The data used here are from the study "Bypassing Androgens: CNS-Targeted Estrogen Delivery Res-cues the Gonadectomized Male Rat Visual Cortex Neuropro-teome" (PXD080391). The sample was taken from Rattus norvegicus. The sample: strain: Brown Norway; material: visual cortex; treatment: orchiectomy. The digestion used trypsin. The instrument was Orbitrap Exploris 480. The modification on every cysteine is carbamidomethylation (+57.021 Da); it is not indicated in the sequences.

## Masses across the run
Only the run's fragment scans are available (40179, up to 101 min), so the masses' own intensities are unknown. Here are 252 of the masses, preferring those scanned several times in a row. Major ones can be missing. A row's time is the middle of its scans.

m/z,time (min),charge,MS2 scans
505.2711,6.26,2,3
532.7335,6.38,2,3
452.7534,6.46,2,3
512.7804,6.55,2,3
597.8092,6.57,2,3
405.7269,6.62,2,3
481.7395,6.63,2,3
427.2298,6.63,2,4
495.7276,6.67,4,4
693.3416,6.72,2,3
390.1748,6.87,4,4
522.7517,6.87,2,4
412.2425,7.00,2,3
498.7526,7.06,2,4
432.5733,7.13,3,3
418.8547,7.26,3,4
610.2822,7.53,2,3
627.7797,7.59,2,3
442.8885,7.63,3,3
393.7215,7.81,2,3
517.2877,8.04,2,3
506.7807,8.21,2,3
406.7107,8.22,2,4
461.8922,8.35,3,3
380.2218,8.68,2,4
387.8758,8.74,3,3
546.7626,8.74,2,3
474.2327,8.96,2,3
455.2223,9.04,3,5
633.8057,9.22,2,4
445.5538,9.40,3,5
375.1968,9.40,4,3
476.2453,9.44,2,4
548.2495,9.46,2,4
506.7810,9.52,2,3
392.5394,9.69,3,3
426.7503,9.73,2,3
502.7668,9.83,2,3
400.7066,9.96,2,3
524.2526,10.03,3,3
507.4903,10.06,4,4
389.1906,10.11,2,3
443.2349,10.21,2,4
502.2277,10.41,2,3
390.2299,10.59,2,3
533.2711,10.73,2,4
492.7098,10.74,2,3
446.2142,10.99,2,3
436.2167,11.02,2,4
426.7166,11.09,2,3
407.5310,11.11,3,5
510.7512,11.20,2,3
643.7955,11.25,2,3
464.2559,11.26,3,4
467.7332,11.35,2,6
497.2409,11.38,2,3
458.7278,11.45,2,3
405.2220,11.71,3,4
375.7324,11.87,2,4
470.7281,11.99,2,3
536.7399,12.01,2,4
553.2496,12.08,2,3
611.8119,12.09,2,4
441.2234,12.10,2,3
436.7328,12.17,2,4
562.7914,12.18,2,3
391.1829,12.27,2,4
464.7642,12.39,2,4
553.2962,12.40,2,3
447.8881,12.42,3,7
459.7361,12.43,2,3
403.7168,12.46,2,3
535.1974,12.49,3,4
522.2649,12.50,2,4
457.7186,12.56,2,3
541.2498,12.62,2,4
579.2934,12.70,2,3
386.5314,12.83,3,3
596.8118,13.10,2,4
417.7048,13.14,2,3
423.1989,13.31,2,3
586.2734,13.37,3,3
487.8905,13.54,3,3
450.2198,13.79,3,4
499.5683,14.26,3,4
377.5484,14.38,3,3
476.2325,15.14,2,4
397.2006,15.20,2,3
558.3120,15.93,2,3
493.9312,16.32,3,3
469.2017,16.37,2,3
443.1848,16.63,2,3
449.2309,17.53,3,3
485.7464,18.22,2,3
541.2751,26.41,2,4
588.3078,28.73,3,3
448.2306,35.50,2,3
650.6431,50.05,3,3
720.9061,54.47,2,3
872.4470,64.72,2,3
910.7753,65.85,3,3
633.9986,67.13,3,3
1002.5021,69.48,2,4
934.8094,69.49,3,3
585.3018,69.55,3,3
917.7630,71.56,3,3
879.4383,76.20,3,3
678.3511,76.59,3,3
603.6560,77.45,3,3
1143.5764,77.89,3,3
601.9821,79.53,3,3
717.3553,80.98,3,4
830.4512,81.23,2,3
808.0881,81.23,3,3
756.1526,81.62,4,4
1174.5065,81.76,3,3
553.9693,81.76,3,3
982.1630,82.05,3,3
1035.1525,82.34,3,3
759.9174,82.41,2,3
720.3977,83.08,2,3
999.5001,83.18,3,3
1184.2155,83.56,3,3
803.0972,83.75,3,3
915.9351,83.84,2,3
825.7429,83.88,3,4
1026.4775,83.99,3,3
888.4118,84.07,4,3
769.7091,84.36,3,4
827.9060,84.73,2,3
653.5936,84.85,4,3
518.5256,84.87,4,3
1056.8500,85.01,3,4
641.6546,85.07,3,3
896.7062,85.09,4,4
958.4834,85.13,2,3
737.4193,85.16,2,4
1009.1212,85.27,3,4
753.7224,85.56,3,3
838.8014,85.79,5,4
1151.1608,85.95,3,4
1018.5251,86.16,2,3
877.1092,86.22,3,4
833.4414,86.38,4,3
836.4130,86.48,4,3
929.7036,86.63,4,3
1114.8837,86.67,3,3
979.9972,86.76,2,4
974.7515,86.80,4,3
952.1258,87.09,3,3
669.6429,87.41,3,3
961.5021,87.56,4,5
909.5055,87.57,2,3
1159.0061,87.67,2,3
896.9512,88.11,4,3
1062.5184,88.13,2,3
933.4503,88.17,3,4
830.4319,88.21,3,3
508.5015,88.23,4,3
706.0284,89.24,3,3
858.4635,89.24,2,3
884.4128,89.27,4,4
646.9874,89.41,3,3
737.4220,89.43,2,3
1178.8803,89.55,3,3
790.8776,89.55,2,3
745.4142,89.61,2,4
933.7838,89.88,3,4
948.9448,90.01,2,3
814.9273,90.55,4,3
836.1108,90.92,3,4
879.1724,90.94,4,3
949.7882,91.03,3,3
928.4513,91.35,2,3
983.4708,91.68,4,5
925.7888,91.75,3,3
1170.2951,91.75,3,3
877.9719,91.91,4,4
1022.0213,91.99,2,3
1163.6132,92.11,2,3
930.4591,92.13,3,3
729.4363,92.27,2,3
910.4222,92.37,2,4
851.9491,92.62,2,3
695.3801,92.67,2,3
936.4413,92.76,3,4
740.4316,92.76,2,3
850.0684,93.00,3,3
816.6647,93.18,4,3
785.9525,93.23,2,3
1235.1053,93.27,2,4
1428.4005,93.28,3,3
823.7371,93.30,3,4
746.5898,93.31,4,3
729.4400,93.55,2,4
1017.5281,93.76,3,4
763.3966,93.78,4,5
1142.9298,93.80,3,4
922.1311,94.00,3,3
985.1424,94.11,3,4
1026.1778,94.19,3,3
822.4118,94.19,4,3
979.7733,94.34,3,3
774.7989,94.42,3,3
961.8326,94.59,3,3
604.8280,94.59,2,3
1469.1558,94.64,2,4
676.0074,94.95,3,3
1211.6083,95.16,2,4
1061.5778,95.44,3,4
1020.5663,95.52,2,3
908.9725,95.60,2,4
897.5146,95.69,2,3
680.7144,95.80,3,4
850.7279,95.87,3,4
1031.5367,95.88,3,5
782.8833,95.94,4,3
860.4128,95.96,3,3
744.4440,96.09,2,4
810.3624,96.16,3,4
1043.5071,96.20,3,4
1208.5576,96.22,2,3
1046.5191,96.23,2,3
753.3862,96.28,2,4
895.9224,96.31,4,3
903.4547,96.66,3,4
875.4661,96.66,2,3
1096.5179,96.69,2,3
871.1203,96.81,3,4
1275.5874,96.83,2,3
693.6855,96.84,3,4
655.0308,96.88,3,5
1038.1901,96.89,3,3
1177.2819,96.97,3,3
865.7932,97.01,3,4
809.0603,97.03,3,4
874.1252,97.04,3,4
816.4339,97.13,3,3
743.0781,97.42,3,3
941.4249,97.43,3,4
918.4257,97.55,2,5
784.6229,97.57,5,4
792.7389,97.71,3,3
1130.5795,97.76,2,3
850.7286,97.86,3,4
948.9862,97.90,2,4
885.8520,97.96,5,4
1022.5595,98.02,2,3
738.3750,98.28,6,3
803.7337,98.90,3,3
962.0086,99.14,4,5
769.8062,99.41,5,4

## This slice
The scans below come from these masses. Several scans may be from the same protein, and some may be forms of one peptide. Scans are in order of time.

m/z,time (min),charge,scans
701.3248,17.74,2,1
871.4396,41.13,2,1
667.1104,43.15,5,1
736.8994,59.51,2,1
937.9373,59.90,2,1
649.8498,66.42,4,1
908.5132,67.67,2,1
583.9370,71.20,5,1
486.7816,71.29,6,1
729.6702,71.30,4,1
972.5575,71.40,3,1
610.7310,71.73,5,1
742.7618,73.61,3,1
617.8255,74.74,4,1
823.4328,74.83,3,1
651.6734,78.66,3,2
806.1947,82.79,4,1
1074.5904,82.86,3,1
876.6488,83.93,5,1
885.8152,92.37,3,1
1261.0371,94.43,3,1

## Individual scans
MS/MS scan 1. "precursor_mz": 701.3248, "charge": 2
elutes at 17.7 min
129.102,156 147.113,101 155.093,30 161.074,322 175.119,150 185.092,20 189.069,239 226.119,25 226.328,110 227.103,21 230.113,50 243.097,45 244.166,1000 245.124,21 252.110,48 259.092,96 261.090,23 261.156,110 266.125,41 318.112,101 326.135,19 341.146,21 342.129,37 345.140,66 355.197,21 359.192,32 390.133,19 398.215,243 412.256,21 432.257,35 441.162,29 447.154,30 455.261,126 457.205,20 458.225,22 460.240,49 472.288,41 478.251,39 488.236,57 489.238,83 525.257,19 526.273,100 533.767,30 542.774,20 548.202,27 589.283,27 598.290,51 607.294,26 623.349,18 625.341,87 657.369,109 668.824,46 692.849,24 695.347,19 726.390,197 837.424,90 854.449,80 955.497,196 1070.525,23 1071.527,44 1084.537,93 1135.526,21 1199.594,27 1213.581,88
Peak labels: y1 (147.113); y2 (261.156); y3 (398.215); y4 (526.273); y5 (625.341); y6 (726.390); y7 (854.449); y8 (955.497); y8 2+ (478.251); y9 (1084.537); y9 2+ (542.774); y10 (1213.581); y10 2+ (607.294); b2 (189.069); b3 (318.112); b4 (447.154); b5 (548.202); y1-H2O (129.102); y7-NH3 (837.424); y9-H2O 2+ (533.767); y10-H2O 2+ (598.290); a2 (161.074); internal-TQ (230.113); internal-HN (252.110); internal-EE (259.092); internal-ME (261.090); internal-QH (266.125); internal-MEE (390.133)
Best hit: GMEETQTVQHNK, 0.99

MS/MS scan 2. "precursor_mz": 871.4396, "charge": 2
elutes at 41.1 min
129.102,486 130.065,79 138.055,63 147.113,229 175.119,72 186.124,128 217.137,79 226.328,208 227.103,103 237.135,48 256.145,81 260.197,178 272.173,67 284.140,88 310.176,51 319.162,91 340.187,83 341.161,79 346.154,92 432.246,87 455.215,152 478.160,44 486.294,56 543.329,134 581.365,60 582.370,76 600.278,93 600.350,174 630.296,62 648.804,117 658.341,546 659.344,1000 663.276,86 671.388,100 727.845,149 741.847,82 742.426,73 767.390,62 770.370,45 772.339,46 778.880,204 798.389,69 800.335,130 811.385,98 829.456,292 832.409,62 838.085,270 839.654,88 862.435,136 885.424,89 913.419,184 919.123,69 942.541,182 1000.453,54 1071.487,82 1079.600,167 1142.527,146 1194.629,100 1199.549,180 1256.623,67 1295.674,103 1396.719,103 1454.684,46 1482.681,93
Peak labels: y1 (147.113); y2 (260.197); y4 (543.329); y5 (600.350); y6 (671.388); y7 (742.426); y8 (829.456); y9 (942.541); y10 (1079.600); y11 (1194.629); y12 (1295.674); y13 (1396.719); y14 2+ (778.880); b2 (186.124); b3 (346.154); b6 (663.276); b7 (800.335); b8 (913.419); b9 (1000.453); b10 (1071.487); b11 (1142.527); b12 (1199.549); b12 2+ (600.278); b13 2+ (648.804); b14 (1482.681); b14 2+ (741.847); b15 2+ (798.389); y1-H2O (129.102); y14-NH3 2+ (770.370); a7 (772.339); a8 (885.424); a14 (1454.684); prec-H2O 2+ (862.435); internal-PW-CO (256.145); internal-PW (284.140); internal-GPW (341.161); internal-CTTD (478.160)
Best hit: GKCTTDHISAAGPWLK, 0.99

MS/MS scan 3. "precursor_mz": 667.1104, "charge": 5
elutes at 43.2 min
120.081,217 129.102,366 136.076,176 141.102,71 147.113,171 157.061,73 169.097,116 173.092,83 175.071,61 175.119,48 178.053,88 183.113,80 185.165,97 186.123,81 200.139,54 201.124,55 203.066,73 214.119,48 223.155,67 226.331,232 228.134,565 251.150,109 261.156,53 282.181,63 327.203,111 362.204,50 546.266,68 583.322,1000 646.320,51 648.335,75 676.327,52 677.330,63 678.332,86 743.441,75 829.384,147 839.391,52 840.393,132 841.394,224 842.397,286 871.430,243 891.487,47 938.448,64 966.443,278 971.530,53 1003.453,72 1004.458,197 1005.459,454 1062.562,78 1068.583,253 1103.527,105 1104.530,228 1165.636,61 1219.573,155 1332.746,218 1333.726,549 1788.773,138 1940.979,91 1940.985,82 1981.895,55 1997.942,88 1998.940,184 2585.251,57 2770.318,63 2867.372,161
Peak labels: y1 (175.119); y18 (1940.979); y23 (2585.251); y25 (2770.318); y26 (2867.372); b2 (203.066); y8-H2O (871.430); a2 (175.071); F immonium (120.081); Y immonium (136.076)
Best hit: SDFDPGQDTYQHPPKDSSGQRVDVSPTSQR, 0.60

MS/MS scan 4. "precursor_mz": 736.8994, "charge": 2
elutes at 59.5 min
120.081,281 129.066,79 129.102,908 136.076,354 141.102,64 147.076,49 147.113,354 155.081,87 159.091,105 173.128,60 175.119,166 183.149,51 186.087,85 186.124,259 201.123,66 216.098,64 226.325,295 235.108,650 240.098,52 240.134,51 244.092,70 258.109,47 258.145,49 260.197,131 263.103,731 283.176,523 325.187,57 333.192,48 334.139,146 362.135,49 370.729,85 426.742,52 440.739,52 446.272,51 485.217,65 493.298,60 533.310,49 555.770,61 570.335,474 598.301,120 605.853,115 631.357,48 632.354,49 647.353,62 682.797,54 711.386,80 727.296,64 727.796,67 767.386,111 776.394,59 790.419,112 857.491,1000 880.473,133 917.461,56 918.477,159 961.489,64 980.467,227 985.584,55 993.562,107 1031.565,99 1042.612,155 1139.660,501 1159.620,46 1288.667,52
Peak labels: y1 (147.113); y2 (260.197); y4 (533.310); y5 (647.353); y7 (857.491); y8 (985.584); y8 2+ (493.298); y9 (1042.612); y10 (1139.660); y10 2+ (570.335); y11 2+ (605.853); b2 (263.103); b3 (334.139); y1-H2O (129.102); b6-H2O (598.301); a2 (235.108); internal-PG (155.081); internal-GK (186.124); internal-PGK (283.176); internal-PLN (325.187); internal-PLNC (485.217); internal-PLNCII (711.386); F immonium (120.081)
Best hit: DFAPGKPLNCIIK, 0.99

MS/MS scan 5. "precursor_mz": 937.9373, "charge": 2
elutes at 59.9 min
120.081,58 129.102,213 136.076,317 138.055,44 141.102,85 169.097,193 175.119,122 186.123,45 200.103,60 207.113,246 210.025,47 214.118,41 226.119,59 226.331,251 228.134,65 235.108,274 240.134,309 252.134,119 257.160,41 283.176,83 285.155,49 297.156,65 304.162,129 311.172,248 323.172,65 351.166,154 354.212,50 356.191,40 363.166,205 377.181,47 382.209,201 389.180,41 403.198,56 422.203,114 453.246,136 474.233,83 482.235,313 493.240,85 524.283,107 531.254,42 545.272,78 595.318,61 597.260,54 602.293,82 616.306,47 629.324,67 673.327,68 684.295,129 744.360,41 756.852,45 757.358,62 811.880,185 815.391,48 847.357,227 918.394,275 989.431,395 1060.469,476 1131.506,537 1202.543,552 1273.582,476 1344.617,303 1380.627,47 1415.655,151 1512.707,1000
Peak labels: y1 (175.119); y4 (482.235); y5 (597.260); y6 (684.295); y7 (847.357); y8 (918.394); y9 (989.431); y10 (1060.469); y11 (1131.506); y12 (1202.543); y13 (1273.582); y14 (1344.617); y15 (1415.655); y16 (1512.707); y16 2+ (756.852); b2 (235.108); b3 (363.166); b5 (531.254); b6 (602.293); b7 (673.327); b8 (744.360); y17-H2O 2+ (811.880); a2 (207.113); internal-PA-CO (141.102); internal-PA (169.097); internal-AQ (200.103); internal-AAA (214.118); internal-QP (226.119); internal-PAA (240.134); internal-AAAA (285.155); internal-AQP (297.156); internal-PAAA (311.172); internal-AAAY (377.181); internal-PAAAA (382.209); internal-PAAAAA (453.246); Y immonium (136.076); y16 2+ isotope (757.358)
Best hit: YAQPAAAAAAAAYSDSYGR, 0.99

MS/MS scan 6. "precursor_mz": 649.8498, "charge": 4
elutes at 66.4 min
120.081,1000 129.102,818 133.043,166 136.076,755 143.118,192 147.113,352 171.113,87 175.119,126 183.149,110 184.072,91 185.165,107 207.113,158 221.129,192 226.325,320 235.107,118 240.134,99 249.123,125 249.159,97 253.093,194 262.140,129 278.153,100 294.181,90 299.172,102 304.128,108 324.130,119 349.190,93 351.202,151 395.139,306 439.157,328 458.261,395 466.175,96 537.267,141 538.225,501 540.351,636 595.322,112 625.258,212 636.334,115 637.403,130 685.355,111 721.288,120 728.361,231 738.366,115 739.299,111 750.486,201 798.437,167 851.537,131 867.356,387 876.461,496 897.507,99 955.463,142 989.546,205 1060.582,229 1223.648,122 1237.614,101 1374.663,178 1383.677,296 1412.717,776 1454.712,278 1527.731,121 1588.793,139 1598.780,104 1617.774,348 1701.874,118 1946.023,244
Peak labels: y1 (147.113); y2 (262.140); y4 (458.261); y5 (595.322); y12 (1412.717); y13 (1527.731); y14 (1598.780); b5 (540.351); b6 (637.403); b7 (750.486); b8 (851.537); y1-H2O (129.102); b2-NH3 (240.134); b2-H2O 2+ (120.081); internal-QGL (299.172); Y immonium (136.076)
Best hit: KQGLLPLTFADPSDYNKIHPVDK, 0.99
Apparently also in the isolation window: DHADVSNQLYACYAIGKDVQAMK (4+), giving b2 (253.093); y2 (278.153); b3 (324.130); y3 (349.190); b4 (439.157); b5 (538.225); b6 (625.258); b7 (739.299); b8 (867.356); y8 (876.461); y9 (989.546); y10 (1060.582); y11 (1223.648); y12 (1383.677); y13 (1454.712); y14 (1617.774)

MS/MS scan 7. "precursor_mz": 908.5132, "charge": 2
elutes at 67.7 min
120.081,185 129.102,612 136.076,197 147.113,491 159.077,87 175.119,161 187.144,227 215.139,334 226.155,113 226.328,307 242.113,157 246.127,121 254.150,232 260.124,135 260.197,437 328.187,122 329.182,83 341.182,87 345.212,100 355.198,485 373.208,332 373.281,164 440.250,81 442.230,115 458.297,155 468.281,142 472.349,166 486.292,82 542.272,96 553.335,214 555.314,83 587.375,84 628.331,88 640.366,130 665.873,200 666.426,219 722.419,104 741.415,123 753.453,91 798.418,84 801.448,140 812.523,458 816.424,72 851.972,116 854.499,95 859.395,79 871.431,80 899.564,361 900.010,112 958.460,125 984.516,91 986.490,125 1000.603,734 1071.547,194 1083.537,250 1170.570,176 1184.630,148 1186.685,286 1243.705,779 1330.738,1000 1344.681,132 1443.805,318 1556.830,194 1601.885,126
Peak labels: y1 (147.113); y2 (260.197); y3 (373.281); y4 (472.349); y5 (587.375); y7 (812.523); y8 (899.564); y9 (1000.603); y10 (1186.685); y11 (1243.705); y12 (1330.738); y12 2+ (665.873); y13 2+ (722.419); y15 (1601.885); y15 2+ (801.448); y16 2+ (851.972); b2 (215.139); b4 (373.208); b5 (486.292); b8 (816.424); b13 (1344.681); b15 (1556.830); y1-H2O (129.102); b3-H2O (254.150); b4-H2O (355.198); b5-H2O (468.281); b6-H2O (555.314); b8-H2O (798.418); b10-H2O (986.490); b11-H2O (1083.537); a2 (187.144); a4 (345.212); a5 (458.297); internal-TG (159.077); internal-PK (226.155); internal-TGT-H2O (242.113); internal-TGT (260.124); internal-DVI (328.187); internal-PKD (341.182); internal-PKDV (440.250); internal-PKDVI (553.335)
Best hit: LTGTLSGWTSPKDVILK, 0.99

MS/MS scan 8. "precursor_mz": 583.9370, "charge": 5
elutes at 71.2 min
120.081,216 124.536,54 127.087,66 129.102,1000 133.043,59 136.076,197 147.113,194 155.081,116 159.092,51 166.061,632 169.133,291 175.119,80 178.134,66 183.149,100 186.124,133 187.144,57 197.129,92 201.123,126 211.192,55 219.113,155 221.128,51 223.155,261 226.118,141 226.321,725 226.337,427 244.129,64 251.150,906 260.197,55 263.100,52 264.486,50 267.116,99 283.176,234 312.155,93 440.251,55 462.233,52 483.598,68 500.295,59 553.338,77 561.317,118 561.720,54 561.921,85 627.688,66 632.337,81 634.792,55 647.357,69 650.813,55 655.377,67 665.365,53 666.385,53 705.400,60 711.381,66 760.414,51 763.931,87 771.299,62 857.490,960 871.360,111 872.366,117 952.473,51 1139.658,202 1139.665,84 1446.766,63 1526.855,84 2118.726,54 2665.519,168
Against scan 4, the neutral mass is about 1442.86 Da heavier. Recurring here: scan 4's y1, y2, y5, y7 and y10.
Peak labels: y1 (147.113); y2 (260.197); y3 2+ (187.144); y5 (647.357); y7 (857.490); y10 (1139.658); y24 (2665.519); y25 5+ (561.317); b2 (251.150); y1-H2O (129.102); a2 (223.155); internal-APG (226.118); internal-PGK (283.176); internal-PVD (312.155); internal-PVDK (440.251); internal-KDFA (462.233); internal-PVDKL (553.338); F immonium (120.081); C(cam) immonium (133.043)
Best hit: IHPVDKLTIQGLKDFAPGKPLNCIIK, 0.90

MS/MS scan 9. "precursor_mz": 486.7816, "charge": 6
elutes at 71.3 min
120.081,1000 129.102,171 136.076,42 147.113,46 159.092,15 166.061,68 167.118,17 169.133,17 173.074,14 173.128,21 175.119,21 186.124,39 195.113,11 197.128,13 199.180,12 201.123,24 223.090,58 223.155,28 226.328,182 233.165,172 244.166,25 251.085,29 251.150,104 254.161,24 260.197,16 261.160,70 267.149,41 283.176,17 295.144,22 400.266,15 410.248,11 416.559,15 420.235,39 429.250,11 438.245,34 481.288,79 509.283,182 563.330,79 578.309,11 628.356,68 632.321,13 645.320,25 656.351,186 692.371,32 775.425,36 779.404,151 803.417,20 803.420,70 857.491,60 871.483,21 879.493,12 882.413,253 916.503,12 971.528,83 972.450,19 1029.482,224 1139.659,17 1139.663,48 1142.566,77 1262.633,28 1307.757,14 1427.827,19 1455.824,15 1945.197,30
Same neutral mass as scan 8, in a different charge state and at about the same time. Shared peaks include that scan's b2, y1, y2, y7 and y10.
Peak labels: y1 (147.113); y2 (260.197); y7 (857.491); y7 2+ (429.250); y10 (1139.659); b2 (251.150); y1-H2O (129.102); a2 (223.155); internal-PGK (283.176); F immonium (120.081)
Best hit: IHPVDKLTIQGLKDFAPGKPLNCIIK, 0.60

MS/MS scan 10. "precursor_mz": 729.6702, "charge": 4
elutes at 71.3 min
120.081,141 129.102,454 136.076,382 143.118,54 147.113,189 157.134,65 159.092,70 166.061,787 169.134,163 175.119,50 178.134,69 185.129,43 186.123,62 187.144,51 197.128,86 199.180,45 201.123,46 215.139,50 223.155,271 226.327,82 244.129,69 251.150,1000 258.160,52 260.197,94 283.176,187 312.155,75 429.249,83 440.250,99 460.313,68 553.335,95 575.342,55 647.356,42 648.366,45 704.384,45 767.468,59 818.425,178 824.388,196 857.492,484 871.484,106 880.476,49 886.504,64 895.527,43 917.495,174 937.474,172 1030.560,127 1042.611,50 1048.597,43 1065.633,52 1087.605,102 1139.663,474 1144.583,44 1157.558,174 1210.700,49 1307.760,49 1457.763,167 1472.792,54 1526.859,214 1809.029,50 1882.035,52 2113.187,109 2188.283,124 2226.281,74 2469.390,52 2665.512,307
The same neutral mass as scan 8, at another charge and at about the same time. Recurring here: that scan's b2, y1, y2, y3 2+, y5, y7, y10 and y24.
Peak labels: y1 (147.113); y2 (260.197); y3 2+ (187.144); y5 (647.356); y7 (857.492); y7 2+ (429.249); y9 (1042.611); y10 (1139.663); y11 (1210.700); y13 (1472.792); y19 (2113.187); y20 (2226.281); y22 (2469.390); y24 (2665.512); b2 (251.150); y1-H2O (129.102); y17-NH3 (1882.035); a2 (223.155); internal-PV-CO (169.134); internal-GK (186.123); internal-PV (197.128); internal-LT (215.139); internal-PGK (283.176); internal-PVD (312.155); internal-PVDK (440.250); internal-PVDKL (553.335); F immonium (120.081)
Best hit: IHPVDKLTIQGLKDFAPGKPLNCIIK, 0.99
Apparently also in the isolation window: VGSHITGGDIYGIVNENSLIK (3+), giving b3 (244.129); y4 (460.313); b9 (824.388); b10 (937.474); b12 (1157.558)

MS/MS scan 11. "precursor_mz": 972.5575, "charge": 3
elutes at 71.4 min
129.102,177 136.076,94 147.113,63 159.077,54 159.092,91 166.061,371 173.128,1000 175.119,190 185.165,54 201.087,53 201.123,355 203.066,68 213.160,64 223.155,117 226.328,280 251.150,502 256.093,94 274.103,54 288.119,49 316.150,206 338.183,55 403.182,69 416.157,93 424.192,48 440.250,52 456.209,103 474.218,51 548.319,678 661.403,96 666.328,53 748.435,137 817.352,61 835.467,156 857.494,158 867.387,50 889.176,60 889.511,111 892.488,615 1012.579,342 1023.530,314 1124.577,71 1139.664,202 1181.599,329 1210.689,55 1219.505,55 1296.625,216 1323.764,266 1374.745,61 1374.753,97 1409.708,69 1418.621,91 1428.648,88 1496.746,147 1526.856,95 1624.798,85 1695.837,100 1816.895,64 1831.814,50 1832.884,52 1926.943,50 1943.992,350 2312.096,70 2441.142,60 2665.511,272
The same neutral mass as scan 10, at another charge and at about the same time. Shared peaks include that scan's b2, y1, y7, y10, y11 and y24.
Peak labels: y1 (147.113); y7 (857.494); y10 (1139.664); y11 (1210.689); y24 (2665.511); y24 3+ (889.176); b2 (251.150); y1-H2O (129.102); a2 (223.155); y24 3+ isotope (889.511)
Best hit: IHPVDKLTIQGLKDFAPGKPLNCIIK, 0.60
Apparently also in the isolation window: SLDSAETYSQHAQSLDGTMGSSIPLYR (3+), giving y1 (175.119); b2 (201.123); b3 (316.150); y2 (338.183); b4 (403.182); b5 (474.218); y4 (548.319); y5 (661.403); y6 (748.435); y7 (835.467); y8 (892.488); y9 (1023.530); y10 (1124.577); y11 (1181.599); y12 (1296.625); y13 (1409.708); b13 (1418.621); y14 (1496.746); y15 (1624.798); y16 (1695.837); y21 (2312.096); y22 (2441.142)

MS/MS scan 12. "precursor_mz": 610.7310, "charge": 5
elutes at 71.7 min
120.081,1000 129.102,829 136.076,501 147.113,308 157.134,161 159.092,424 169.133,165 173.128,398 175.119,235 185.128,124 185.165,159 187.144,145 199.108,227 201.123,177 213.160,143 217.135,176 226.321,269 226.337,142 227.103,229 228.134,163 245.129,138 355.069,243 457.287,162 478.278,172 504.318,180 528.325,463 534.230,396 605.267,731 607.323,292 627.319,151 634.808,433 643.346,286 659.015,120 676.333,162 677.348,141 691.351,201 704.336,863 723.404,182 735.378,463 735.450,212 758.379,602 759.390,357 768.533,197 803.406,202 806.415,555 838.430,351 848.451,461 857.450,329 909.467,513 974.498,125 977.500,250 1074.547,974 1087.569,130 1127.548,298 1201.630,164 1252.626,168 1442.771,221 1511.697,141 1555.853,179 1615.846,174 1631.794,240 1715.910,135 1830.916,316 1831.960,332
Peak labels: y1 (175.119); y9 (974.498); y11 (1201.630); y14 (1442.771); y15 (1555.853); b11 2+ (634.808); b12 2+ (691.351); prec-NH3 5+ (607.323); F immonium (120.081)
Best hit: FRGHLDNISNNLLIGAINIENGKANSVR, 0.90

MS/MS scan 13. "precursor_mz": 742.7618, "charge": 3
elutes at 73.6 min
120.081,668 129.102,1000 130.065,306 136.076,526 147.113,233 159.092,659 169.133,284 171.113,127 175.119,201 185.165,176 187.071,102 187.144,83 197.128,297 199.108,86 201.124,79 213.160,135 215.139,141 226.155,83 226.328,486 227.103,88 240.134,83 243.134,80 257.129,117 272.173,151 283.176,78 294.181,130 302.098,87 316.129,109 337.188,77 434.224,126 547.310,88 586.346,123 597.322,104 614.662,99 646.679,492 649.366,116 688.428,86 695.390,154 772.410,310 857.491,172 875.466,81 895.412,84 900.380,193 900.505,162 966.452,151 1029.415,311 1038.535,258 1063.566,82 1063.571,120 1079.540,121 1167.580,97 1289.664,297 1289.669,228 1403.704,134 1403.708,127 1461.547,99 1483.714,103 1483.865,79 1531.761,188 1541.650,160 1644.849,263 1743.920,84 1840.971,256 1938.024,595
Relative to scan 8, this peptide measures about 689.39 Da lighter. Recurring here: scan 8's y1, y3 2+ and y7.
Peak labels: y1 (147.113); y3 2+ (187.144); y7 (857.491); b2 (215.139); y1-H2O (129.102); b2-H2O (197.128); F immonium (120.081)
Best hit: LTIQGLKDFAPGKPLNCIIK, 0.60

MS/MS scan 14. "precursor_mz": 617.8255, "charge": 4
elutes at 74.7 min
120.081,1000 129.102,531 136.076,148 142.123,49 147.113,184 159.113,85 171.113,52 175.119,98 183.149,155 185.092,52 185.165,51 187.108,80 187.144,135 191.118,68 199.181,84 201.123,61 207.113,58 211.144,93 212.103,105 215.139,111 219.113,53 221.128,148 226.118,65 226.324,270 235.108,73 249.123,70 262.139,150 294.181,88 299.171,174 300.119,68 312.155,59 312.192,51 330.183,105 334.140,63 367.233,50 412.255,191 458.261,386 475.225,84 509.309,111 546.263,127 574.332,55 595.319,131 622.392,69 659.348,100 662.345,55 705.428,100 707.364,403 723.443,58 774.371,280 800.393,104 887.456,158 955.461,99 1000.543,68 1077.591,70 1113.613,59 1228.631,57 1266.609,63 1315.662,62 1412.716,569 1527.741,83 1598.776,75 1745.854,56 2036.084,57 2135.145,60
Relative to scan 6, the neutral mass is about 128.10 Da lighter. The peaks in common include scan 6's y1, y2, y4, y5, y12, y13 and y14. Shifted by that mass: scan 6's b5 to 412.255 (b4 here), b6 to 509.309 (b5 here), b7 to 622.392 (b6 here), b8 to 723.443 (b7 here).
Peak labels: y1 (147.113); y2 (262.139); y4 (458.261); y5 (595.319); y9 (1113.613); y10 (1228.631); y11 (1315.662); y12 (1412.716); y13 (1527.741); y14 (1598.776); y15 (1745.854); b3 (299.171); b4 (412.255); b5 (509.309); b6 (622.392); b7 (723.443); y1-H2O (129.102); b7-H2O (705.428); internal-GL (171.113); internal-LP-CO (183.149); internal-PS (185.092); internal-LT-CO (187.144); internal-FA-CO (191.118); internal-LP (211.144); internal-LT (215.139); internal-FA (219.113); internal-TF-CO (221.128); internal-TF (249.123); internal-PLT-H2O (294.181); internal-DPS (300.119); internal-PVD (312.155); internal-PLT (312.192); internal-FAD (334.140); F immonium (120.081); Y immonium (136.076)
Best hit: QGLLPLTFADPSDYNKIHPVDK, 0.99

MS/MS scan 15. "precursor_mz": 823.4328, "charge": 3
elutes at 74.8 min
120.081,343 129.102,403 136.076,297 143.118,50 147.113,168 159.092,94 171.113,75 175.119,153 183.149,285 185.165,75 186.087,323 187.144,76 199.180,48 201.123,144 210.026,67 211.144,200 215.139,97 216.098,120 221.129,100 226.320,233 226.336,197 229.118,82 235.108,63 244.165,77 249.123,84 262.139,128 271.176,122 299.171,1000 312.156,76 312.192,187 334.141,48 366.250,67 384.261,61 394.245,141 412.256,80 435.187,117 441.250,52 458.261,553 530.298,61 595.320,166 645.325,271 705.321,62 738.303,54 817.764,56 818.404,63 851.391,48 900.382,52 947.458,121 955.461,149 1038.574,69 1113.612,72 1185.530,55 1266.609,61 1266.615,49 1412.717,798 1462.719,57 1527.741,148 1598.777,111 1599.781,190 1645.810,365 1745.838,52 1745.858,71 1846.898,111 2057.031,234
The same neutral mass as scan 14, at another charge and at about the same time. Recurring here: scan 14's y2, y4, y5, y9, y12, y13, y14 and y15.
Peak labels: y1 (147.113); y2 (262.139); y4 (458.261); y5 (595.320); y9 (1113.612); y12 (1412.717); y13 (1527.741); y14 (1598.777); y15 (1745.858); y16 (1846.898); y18 (2057.031); b2 (186.087); b3 (299.171); b4 (412.256); y1-H2O (129.102); b4-H2O (394.245); a3 (271.176); a4 (384.261); prec-NH3 3+ (817.764); internal-GL-CO (143.118); internal-GL (171.113); internal-LP-CO (183.149); internal-LT-CO (187.144); internal-LP (211.144); internal-LT (215.139); internal-TF-CO (221.129); internal-TF (249.123); internal-PVD (312.156); internal-PLT (312.192); internal-FAD (334.141); internal-TFAD (435.187); internal-PLTFA (530.298); internal-PLTFAD (645.325); internal-PSDYNK (705.321); F immonium (120.081); Y immonium (136.076); y14 isotope (1599.781)
Best hit: QGLLPLTFADPSDYNKIHPVDK, 0.99

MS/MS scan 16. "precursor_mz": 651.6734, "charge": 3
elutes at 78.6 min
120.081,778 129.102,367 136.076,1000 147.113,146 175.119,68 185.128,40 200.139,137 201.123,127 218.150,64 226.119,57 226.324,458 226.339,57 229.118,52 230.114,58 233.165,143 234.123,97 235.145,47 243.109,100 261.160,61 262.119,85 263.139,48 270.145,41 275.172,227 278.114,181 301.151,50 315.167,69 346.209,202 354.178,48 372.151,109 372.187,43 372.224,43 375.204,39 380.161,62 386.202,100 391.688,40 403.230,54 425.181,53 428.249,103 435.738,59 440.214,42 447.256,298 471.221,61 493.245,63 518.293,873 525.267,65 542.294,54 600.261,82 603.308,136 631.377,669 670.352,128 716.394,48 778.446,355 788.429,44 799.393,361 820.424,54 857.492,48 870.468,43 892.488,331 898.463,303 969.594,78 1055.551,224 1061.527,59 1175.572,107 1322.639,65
Peak labels: y1 (147.113); y2 (218.150); y3 (275.172); y4 (346.209); y5 (447.256); y6 (518.293); y7 (631.377); y8 (778.446); y9 (892.488); y10 (1055.551); b2 (200.139); b3 (315.167); b4 (428.249); b5 (542.294); b6 (670.352); b7 (799.393); b8 (898.463); b9 (1061.527); b10 (1175.572); b11 (1322.639); y1-H2O (129.102); y2-NH3 (201.123); b5-NH3 (525.267); b5-NH3 2+ (263.139); b7-NH3 2+ (391.688); a8 (870.468); internal-LA (185.128); internal-DI (229.118); internal-TAG (230.114); internal-FL-CO (233.165); internal-NF-CO (234.123); internal-NQ (243.109); internal-FL (261.160); internal-NF (262.119); internal-YN (278.114); internal-ATAG (301.151); internal-NQE (372.151); internal-NFL (375.204); internal-YNF (425.181); internal-DINQ (471.221); F immonium (120.081); Y immonium (136.076)
Best hit: AKDINQEVYNFLATAGAK, 0.99

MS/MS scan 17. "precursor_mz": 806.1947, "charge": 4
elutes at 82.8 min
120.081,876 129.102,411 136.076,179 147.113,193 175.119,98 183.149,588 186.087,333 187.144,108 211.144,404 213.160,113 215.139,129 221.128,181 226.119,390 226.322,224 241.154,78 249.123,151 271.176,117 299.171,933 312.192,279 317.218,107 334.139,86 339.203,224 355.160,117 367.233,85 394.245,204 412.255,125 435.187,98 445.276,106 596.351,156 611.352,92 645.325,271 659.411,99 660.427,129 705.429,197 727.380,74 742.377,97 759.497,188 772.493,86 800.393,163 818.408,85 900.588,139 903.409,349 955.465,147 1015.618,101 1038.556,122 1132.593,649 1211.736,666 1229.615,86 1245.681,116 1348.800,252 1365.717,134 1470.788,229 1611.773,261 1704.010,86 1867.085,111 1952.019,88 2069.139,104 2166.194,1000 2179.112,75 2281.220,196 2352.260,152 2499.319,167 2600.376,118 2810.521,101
Relative to scan 15, the neutral mass is about 753.47 Da heavier. Shared peaks include scan 15's b2, b3, b4 and y1. Moved by the same mass: scan 15's y2 to 1015.618 (y9 here), y4 to 1211.736 (y11 here), y5 to 1348.800 (y12 here), y9 to 1867.085 (y16 here), y12 to 2166.194 (y19 here).
Peak labels: y1 (147.113); y3 (317.218); y4 (445.276); y6 (659.411); y7 (772.493); y8 (900.588); y9 (1015.618); y11 (1211.736); y12 (1348.800); y15 (1704.010); y16 (1867.085); y18 (2069.139); y19 (2166.194); y20 (2281.220); y21 (2352.260); y22 (2499.319); y23 (2600.376); y25 (2810.521); b2 (186.087); b3 (299.171); b4 (412.255); y1-H2O (129.102); y20-NH3 2+ (1132.593); b4-H2O (394.245); b7-H2O (705.429); b10-H2O (1038.556); a3 (271.176); internal-LP-CO (183.149); internal-LT-CO (187.144); internal-LP (211.144); internal-LT (215.139); internal-TF-CO (221.128); internal-TF (249.123); internal-PLT (312.192); internal-FAD (334.139); internal-TFAD (435.187); internal-PLTFAD (645.325); F immonium (120.081); Y immonium (136.076)
Best hit: QGLLPLTFADPSDYNKIHPVDKLTIQGLK, 0.99

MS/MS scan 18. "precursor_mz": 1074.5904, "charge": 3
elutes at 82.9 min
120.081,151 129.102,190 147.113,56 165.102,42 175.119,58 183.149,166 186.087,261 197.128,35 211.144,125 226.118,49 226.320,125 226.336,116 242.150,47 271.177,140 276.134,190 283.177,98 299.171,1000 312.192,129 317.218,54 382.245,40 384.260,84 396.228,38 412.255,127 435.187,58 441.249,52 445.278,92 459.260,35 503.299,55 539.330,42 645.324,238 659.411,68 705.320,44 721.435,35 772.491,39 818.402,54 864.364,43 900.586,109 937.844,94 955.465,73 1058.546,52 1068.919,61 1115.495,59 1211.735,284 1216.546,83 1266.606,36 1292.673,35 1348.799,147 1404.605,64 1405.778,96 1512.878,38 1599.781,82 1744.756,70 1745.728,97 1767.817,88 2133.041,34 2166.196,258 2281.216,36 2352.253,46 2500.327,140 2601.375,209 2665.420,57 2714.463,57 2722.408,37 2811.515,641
Same neutral mass as scan 17, at another charge and at about the same time. Recurring here: scan 17's y6, y7, y8, y11, y12, y19, y20 and y21.
Peak labels: y1 (147.113); y3 (317.218); y4 (445.278); y6 (659.411); y7 (772.491); y8 (900.586); y11 (1211.735); y12 (1348.799); y19 (2166.196); y20 (2281.216); y21 (2352.253); b2 (186.087); b3 (299.171); b4 (412.255); y1-H2O (129.102); a3 (271.177); a4 (384.260); prec-NH3 3+ (1068.919); internal-LP-CO (183.149); internal-PV (197.128); internal-LP (211.144); internal-IQ (242.150); internal-PLT (312.192); internal-TFAD (435.187); internal-PLTF (459.260); internal-PLTFAD (645.324); internal-PSDYNK (705.320); F immonium (120.081)
Best hit: QGLLPLTFADPSDYNKIHPVDKLTIQGLK, 0.98

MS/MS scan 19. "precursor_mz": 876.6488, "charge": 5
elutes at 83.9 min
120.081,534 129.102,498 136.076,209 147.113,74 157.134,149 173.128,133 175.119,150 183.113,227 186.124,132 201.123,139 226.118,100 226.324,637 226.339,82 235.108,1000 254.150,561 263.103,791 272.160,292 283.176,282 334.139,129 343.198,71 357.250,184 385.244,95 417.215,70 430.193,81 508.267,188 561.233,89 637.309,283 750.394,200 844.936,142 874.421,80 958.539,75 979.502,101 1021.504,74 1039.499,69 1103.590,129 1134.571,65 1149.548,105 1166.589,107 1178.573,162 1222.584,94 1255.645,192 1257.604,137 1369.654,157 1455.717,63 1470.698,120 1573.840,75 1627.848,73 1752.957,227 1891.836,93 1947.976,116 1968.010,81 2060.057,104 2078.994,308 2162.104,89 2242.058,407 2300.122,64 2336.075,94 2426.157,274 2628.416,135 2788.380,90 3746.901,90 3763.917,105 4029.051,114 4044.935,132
Compared with scan 4, this peptide measures about 2906.42 Da heavier. Recurring here: that scan's b2 and b3. Shifted by that mass: scan 4's y7 to 3763.917 (y31 here).
Peak labels: y1 (175.119); y3 (508.267); y4 (637.309); y5 (750.394); y7 (979.502); y9 (1222.584); y10 (1369.654); y11 (1470.698); y15 (1947.976); y17 (2162.104); y23 (2788.380); y31 (3763.917); b2 (263.103); b3 (334.139); y31-NH3 (3746.901); y34-NH3 (4029.051); b14-H2O (1573.840); a2 (235.108); internal-APG (226.118); internal-PGK (283.176); internal-TQI (343.198); F immonium (120.081)
Best hit: DFAPGKPLNCIIKHPNGTQETILLNHTFNETQIEWFR, 0.90

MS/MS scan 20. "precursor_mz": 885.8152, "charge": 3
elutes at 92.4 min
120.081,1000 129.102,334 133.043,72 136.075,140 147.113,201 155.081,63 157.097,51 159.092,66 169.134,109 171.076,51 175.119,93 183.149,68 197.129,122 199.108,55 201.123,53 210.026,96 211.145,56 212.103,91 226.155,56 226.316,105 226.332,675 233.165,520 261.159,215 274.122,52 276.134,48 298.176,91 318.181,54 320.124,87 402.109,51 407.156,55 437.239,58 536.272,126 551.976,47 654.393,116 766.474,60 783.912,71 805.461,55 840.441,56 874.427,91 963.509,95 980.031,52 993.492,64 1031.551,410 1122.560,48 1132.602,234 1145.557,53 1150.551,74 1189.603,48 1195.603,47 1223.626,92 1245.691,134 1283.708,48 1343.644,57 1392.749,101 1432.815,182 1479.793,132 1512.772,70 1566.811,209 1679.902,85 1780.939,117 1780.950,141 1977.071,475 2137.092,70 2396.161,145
Peak labels: y1 (175.119); y6 (654.393); y14 (1432.815); b2 (197.129); b10 (963.509); b12 (1223.626); a2 (169.134); a3 (298.176); Y immonium (136.075)
Best hit: VPEPSPATALPYPPLEATGLPSVVPR, 0.60

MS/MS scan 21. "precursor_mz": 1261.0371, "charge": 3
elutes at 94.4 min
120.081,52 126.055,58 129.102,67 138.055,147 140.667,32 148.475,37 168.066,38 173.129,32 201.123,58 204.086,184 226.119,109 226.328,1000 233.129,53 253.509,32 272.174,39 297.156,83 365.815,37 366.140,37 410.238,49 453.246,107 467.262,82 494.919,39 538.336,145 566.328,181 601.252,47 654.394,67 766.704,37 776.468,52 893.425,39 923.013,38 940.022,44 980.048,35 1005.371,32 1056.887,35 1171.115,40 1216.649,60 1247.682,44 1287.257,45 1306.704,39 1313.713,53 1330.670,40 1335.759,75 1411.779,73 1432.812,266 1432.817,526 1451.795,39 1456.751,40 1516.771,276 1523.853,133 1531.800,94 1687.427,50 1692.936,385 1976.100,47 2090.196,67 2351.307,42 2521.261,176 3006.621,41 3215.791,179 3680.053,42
Peak labels: y2 (272.174); y6 (654.394); y13 (1335.759); y14 (1432.817); y16 (1692.936); y31 (3215.791); b4 (410.238); b5 (467.262); b6 (566.328); b8 (776.468); b20 (1976.100); b20-NH3 2+ (980.048); a6 (538.336); internal-PQA (297.156); internal-PQAGV (453.246)
Best hit: LPQAGVPLPPRVPEPSPATALPYPPLEATGLPSVVPR, 0.90

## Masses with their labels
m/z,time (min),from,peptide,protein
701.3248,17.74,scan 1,GMEETQTVQHNK,Vps37b
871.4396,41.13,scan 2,GKCTTDHISAAGPWLK,Aco2
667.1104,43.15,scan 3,SDFDPGQDTYQHPPKDSSGQRVDVSPTSQR (uncertain),"Aco2, if the peptide is right"
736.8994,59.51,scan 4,DFAPGKPLNCIIK,Aco2
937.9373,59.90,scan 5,YAQPAAAAAAAAYSDSYGR,Rbfox3
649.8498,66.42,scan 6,KQGLLPLTFADPSDYNKIHPVDK,Aco2
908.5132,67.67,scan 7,LTGTLSGWTSPKDVILK,Aco2
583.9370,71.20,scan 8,IHPVDKLTIQGLKDFAPGKPLNCIIK,Aco2
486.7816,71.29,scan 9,IHPVDKLTIQGLKDFAPGKPLNCIIK (uncertain),"Aco2, if the peptide is right"
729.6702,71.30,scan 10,IHPVDKLTIQGLKDFAPGKPLNCIIK,Aco2
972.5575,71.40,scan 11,IHPVDKLTIQGLKDFAPGKPLNCIIK (uncertain),"Aco2, if the peptide is right"
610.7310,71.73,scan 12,FRGHLDNISNNLLIGAINIENGKANSVR,Aco2
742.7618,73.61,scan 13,LTIQGLKDFAPGKPLNCIIK (uncertain),"Aco2, if the peptide is right"
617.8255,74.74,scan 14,QGLLPLTFADPSDYNKIHPVDK,Aco2
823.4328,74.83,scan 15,QGLLPLTFADPSDYNKIHPVDK,Aco2
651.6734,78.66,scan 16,AKDINQEVYNFLATAGAK,Aco2
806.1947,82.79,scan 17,QGLLPLTFADPSDYNKIHPVDKLTIQGLK,Aco2
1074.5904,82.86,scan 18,QGLLPLTFADPSDYNKIHPVDKLTIQGLK,Aco2
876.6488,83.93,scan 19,DFAPGKPLNCIIKHPNGTQETILLNHTFNETQIEWFR,Aco2
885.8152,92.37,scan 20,VPEPSPATALPYPPLEATGLPSVVPR (uncertain),"Vps37b, if the peptide is right"
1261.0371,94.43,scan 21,LPQAGVPLPPRVPEPSPATALPYPPLEATGLPSVVPR,Vps37b

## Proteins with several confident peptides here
- Scans 1 and 21: 2 peptides of VPS37B subunit of ESCRT-I (Vps37b, D3ZU64). These scans cover residues 34-45 and 169-205 of its 285 residues. Scan 20 may belong here too.
- Scans 2, 4, 6, 7, 8, 10, 12, 14, 15, 16, 17, 18 and 19: 10 peptides of Aconitate hydratase, mitochondrial (Aco2, Q9ER34). These scans cover residues 143-160, 234-250, 590-633 and 701-767 of its 780 residues. Scans 3, 9, 11 and 13 may belong here too.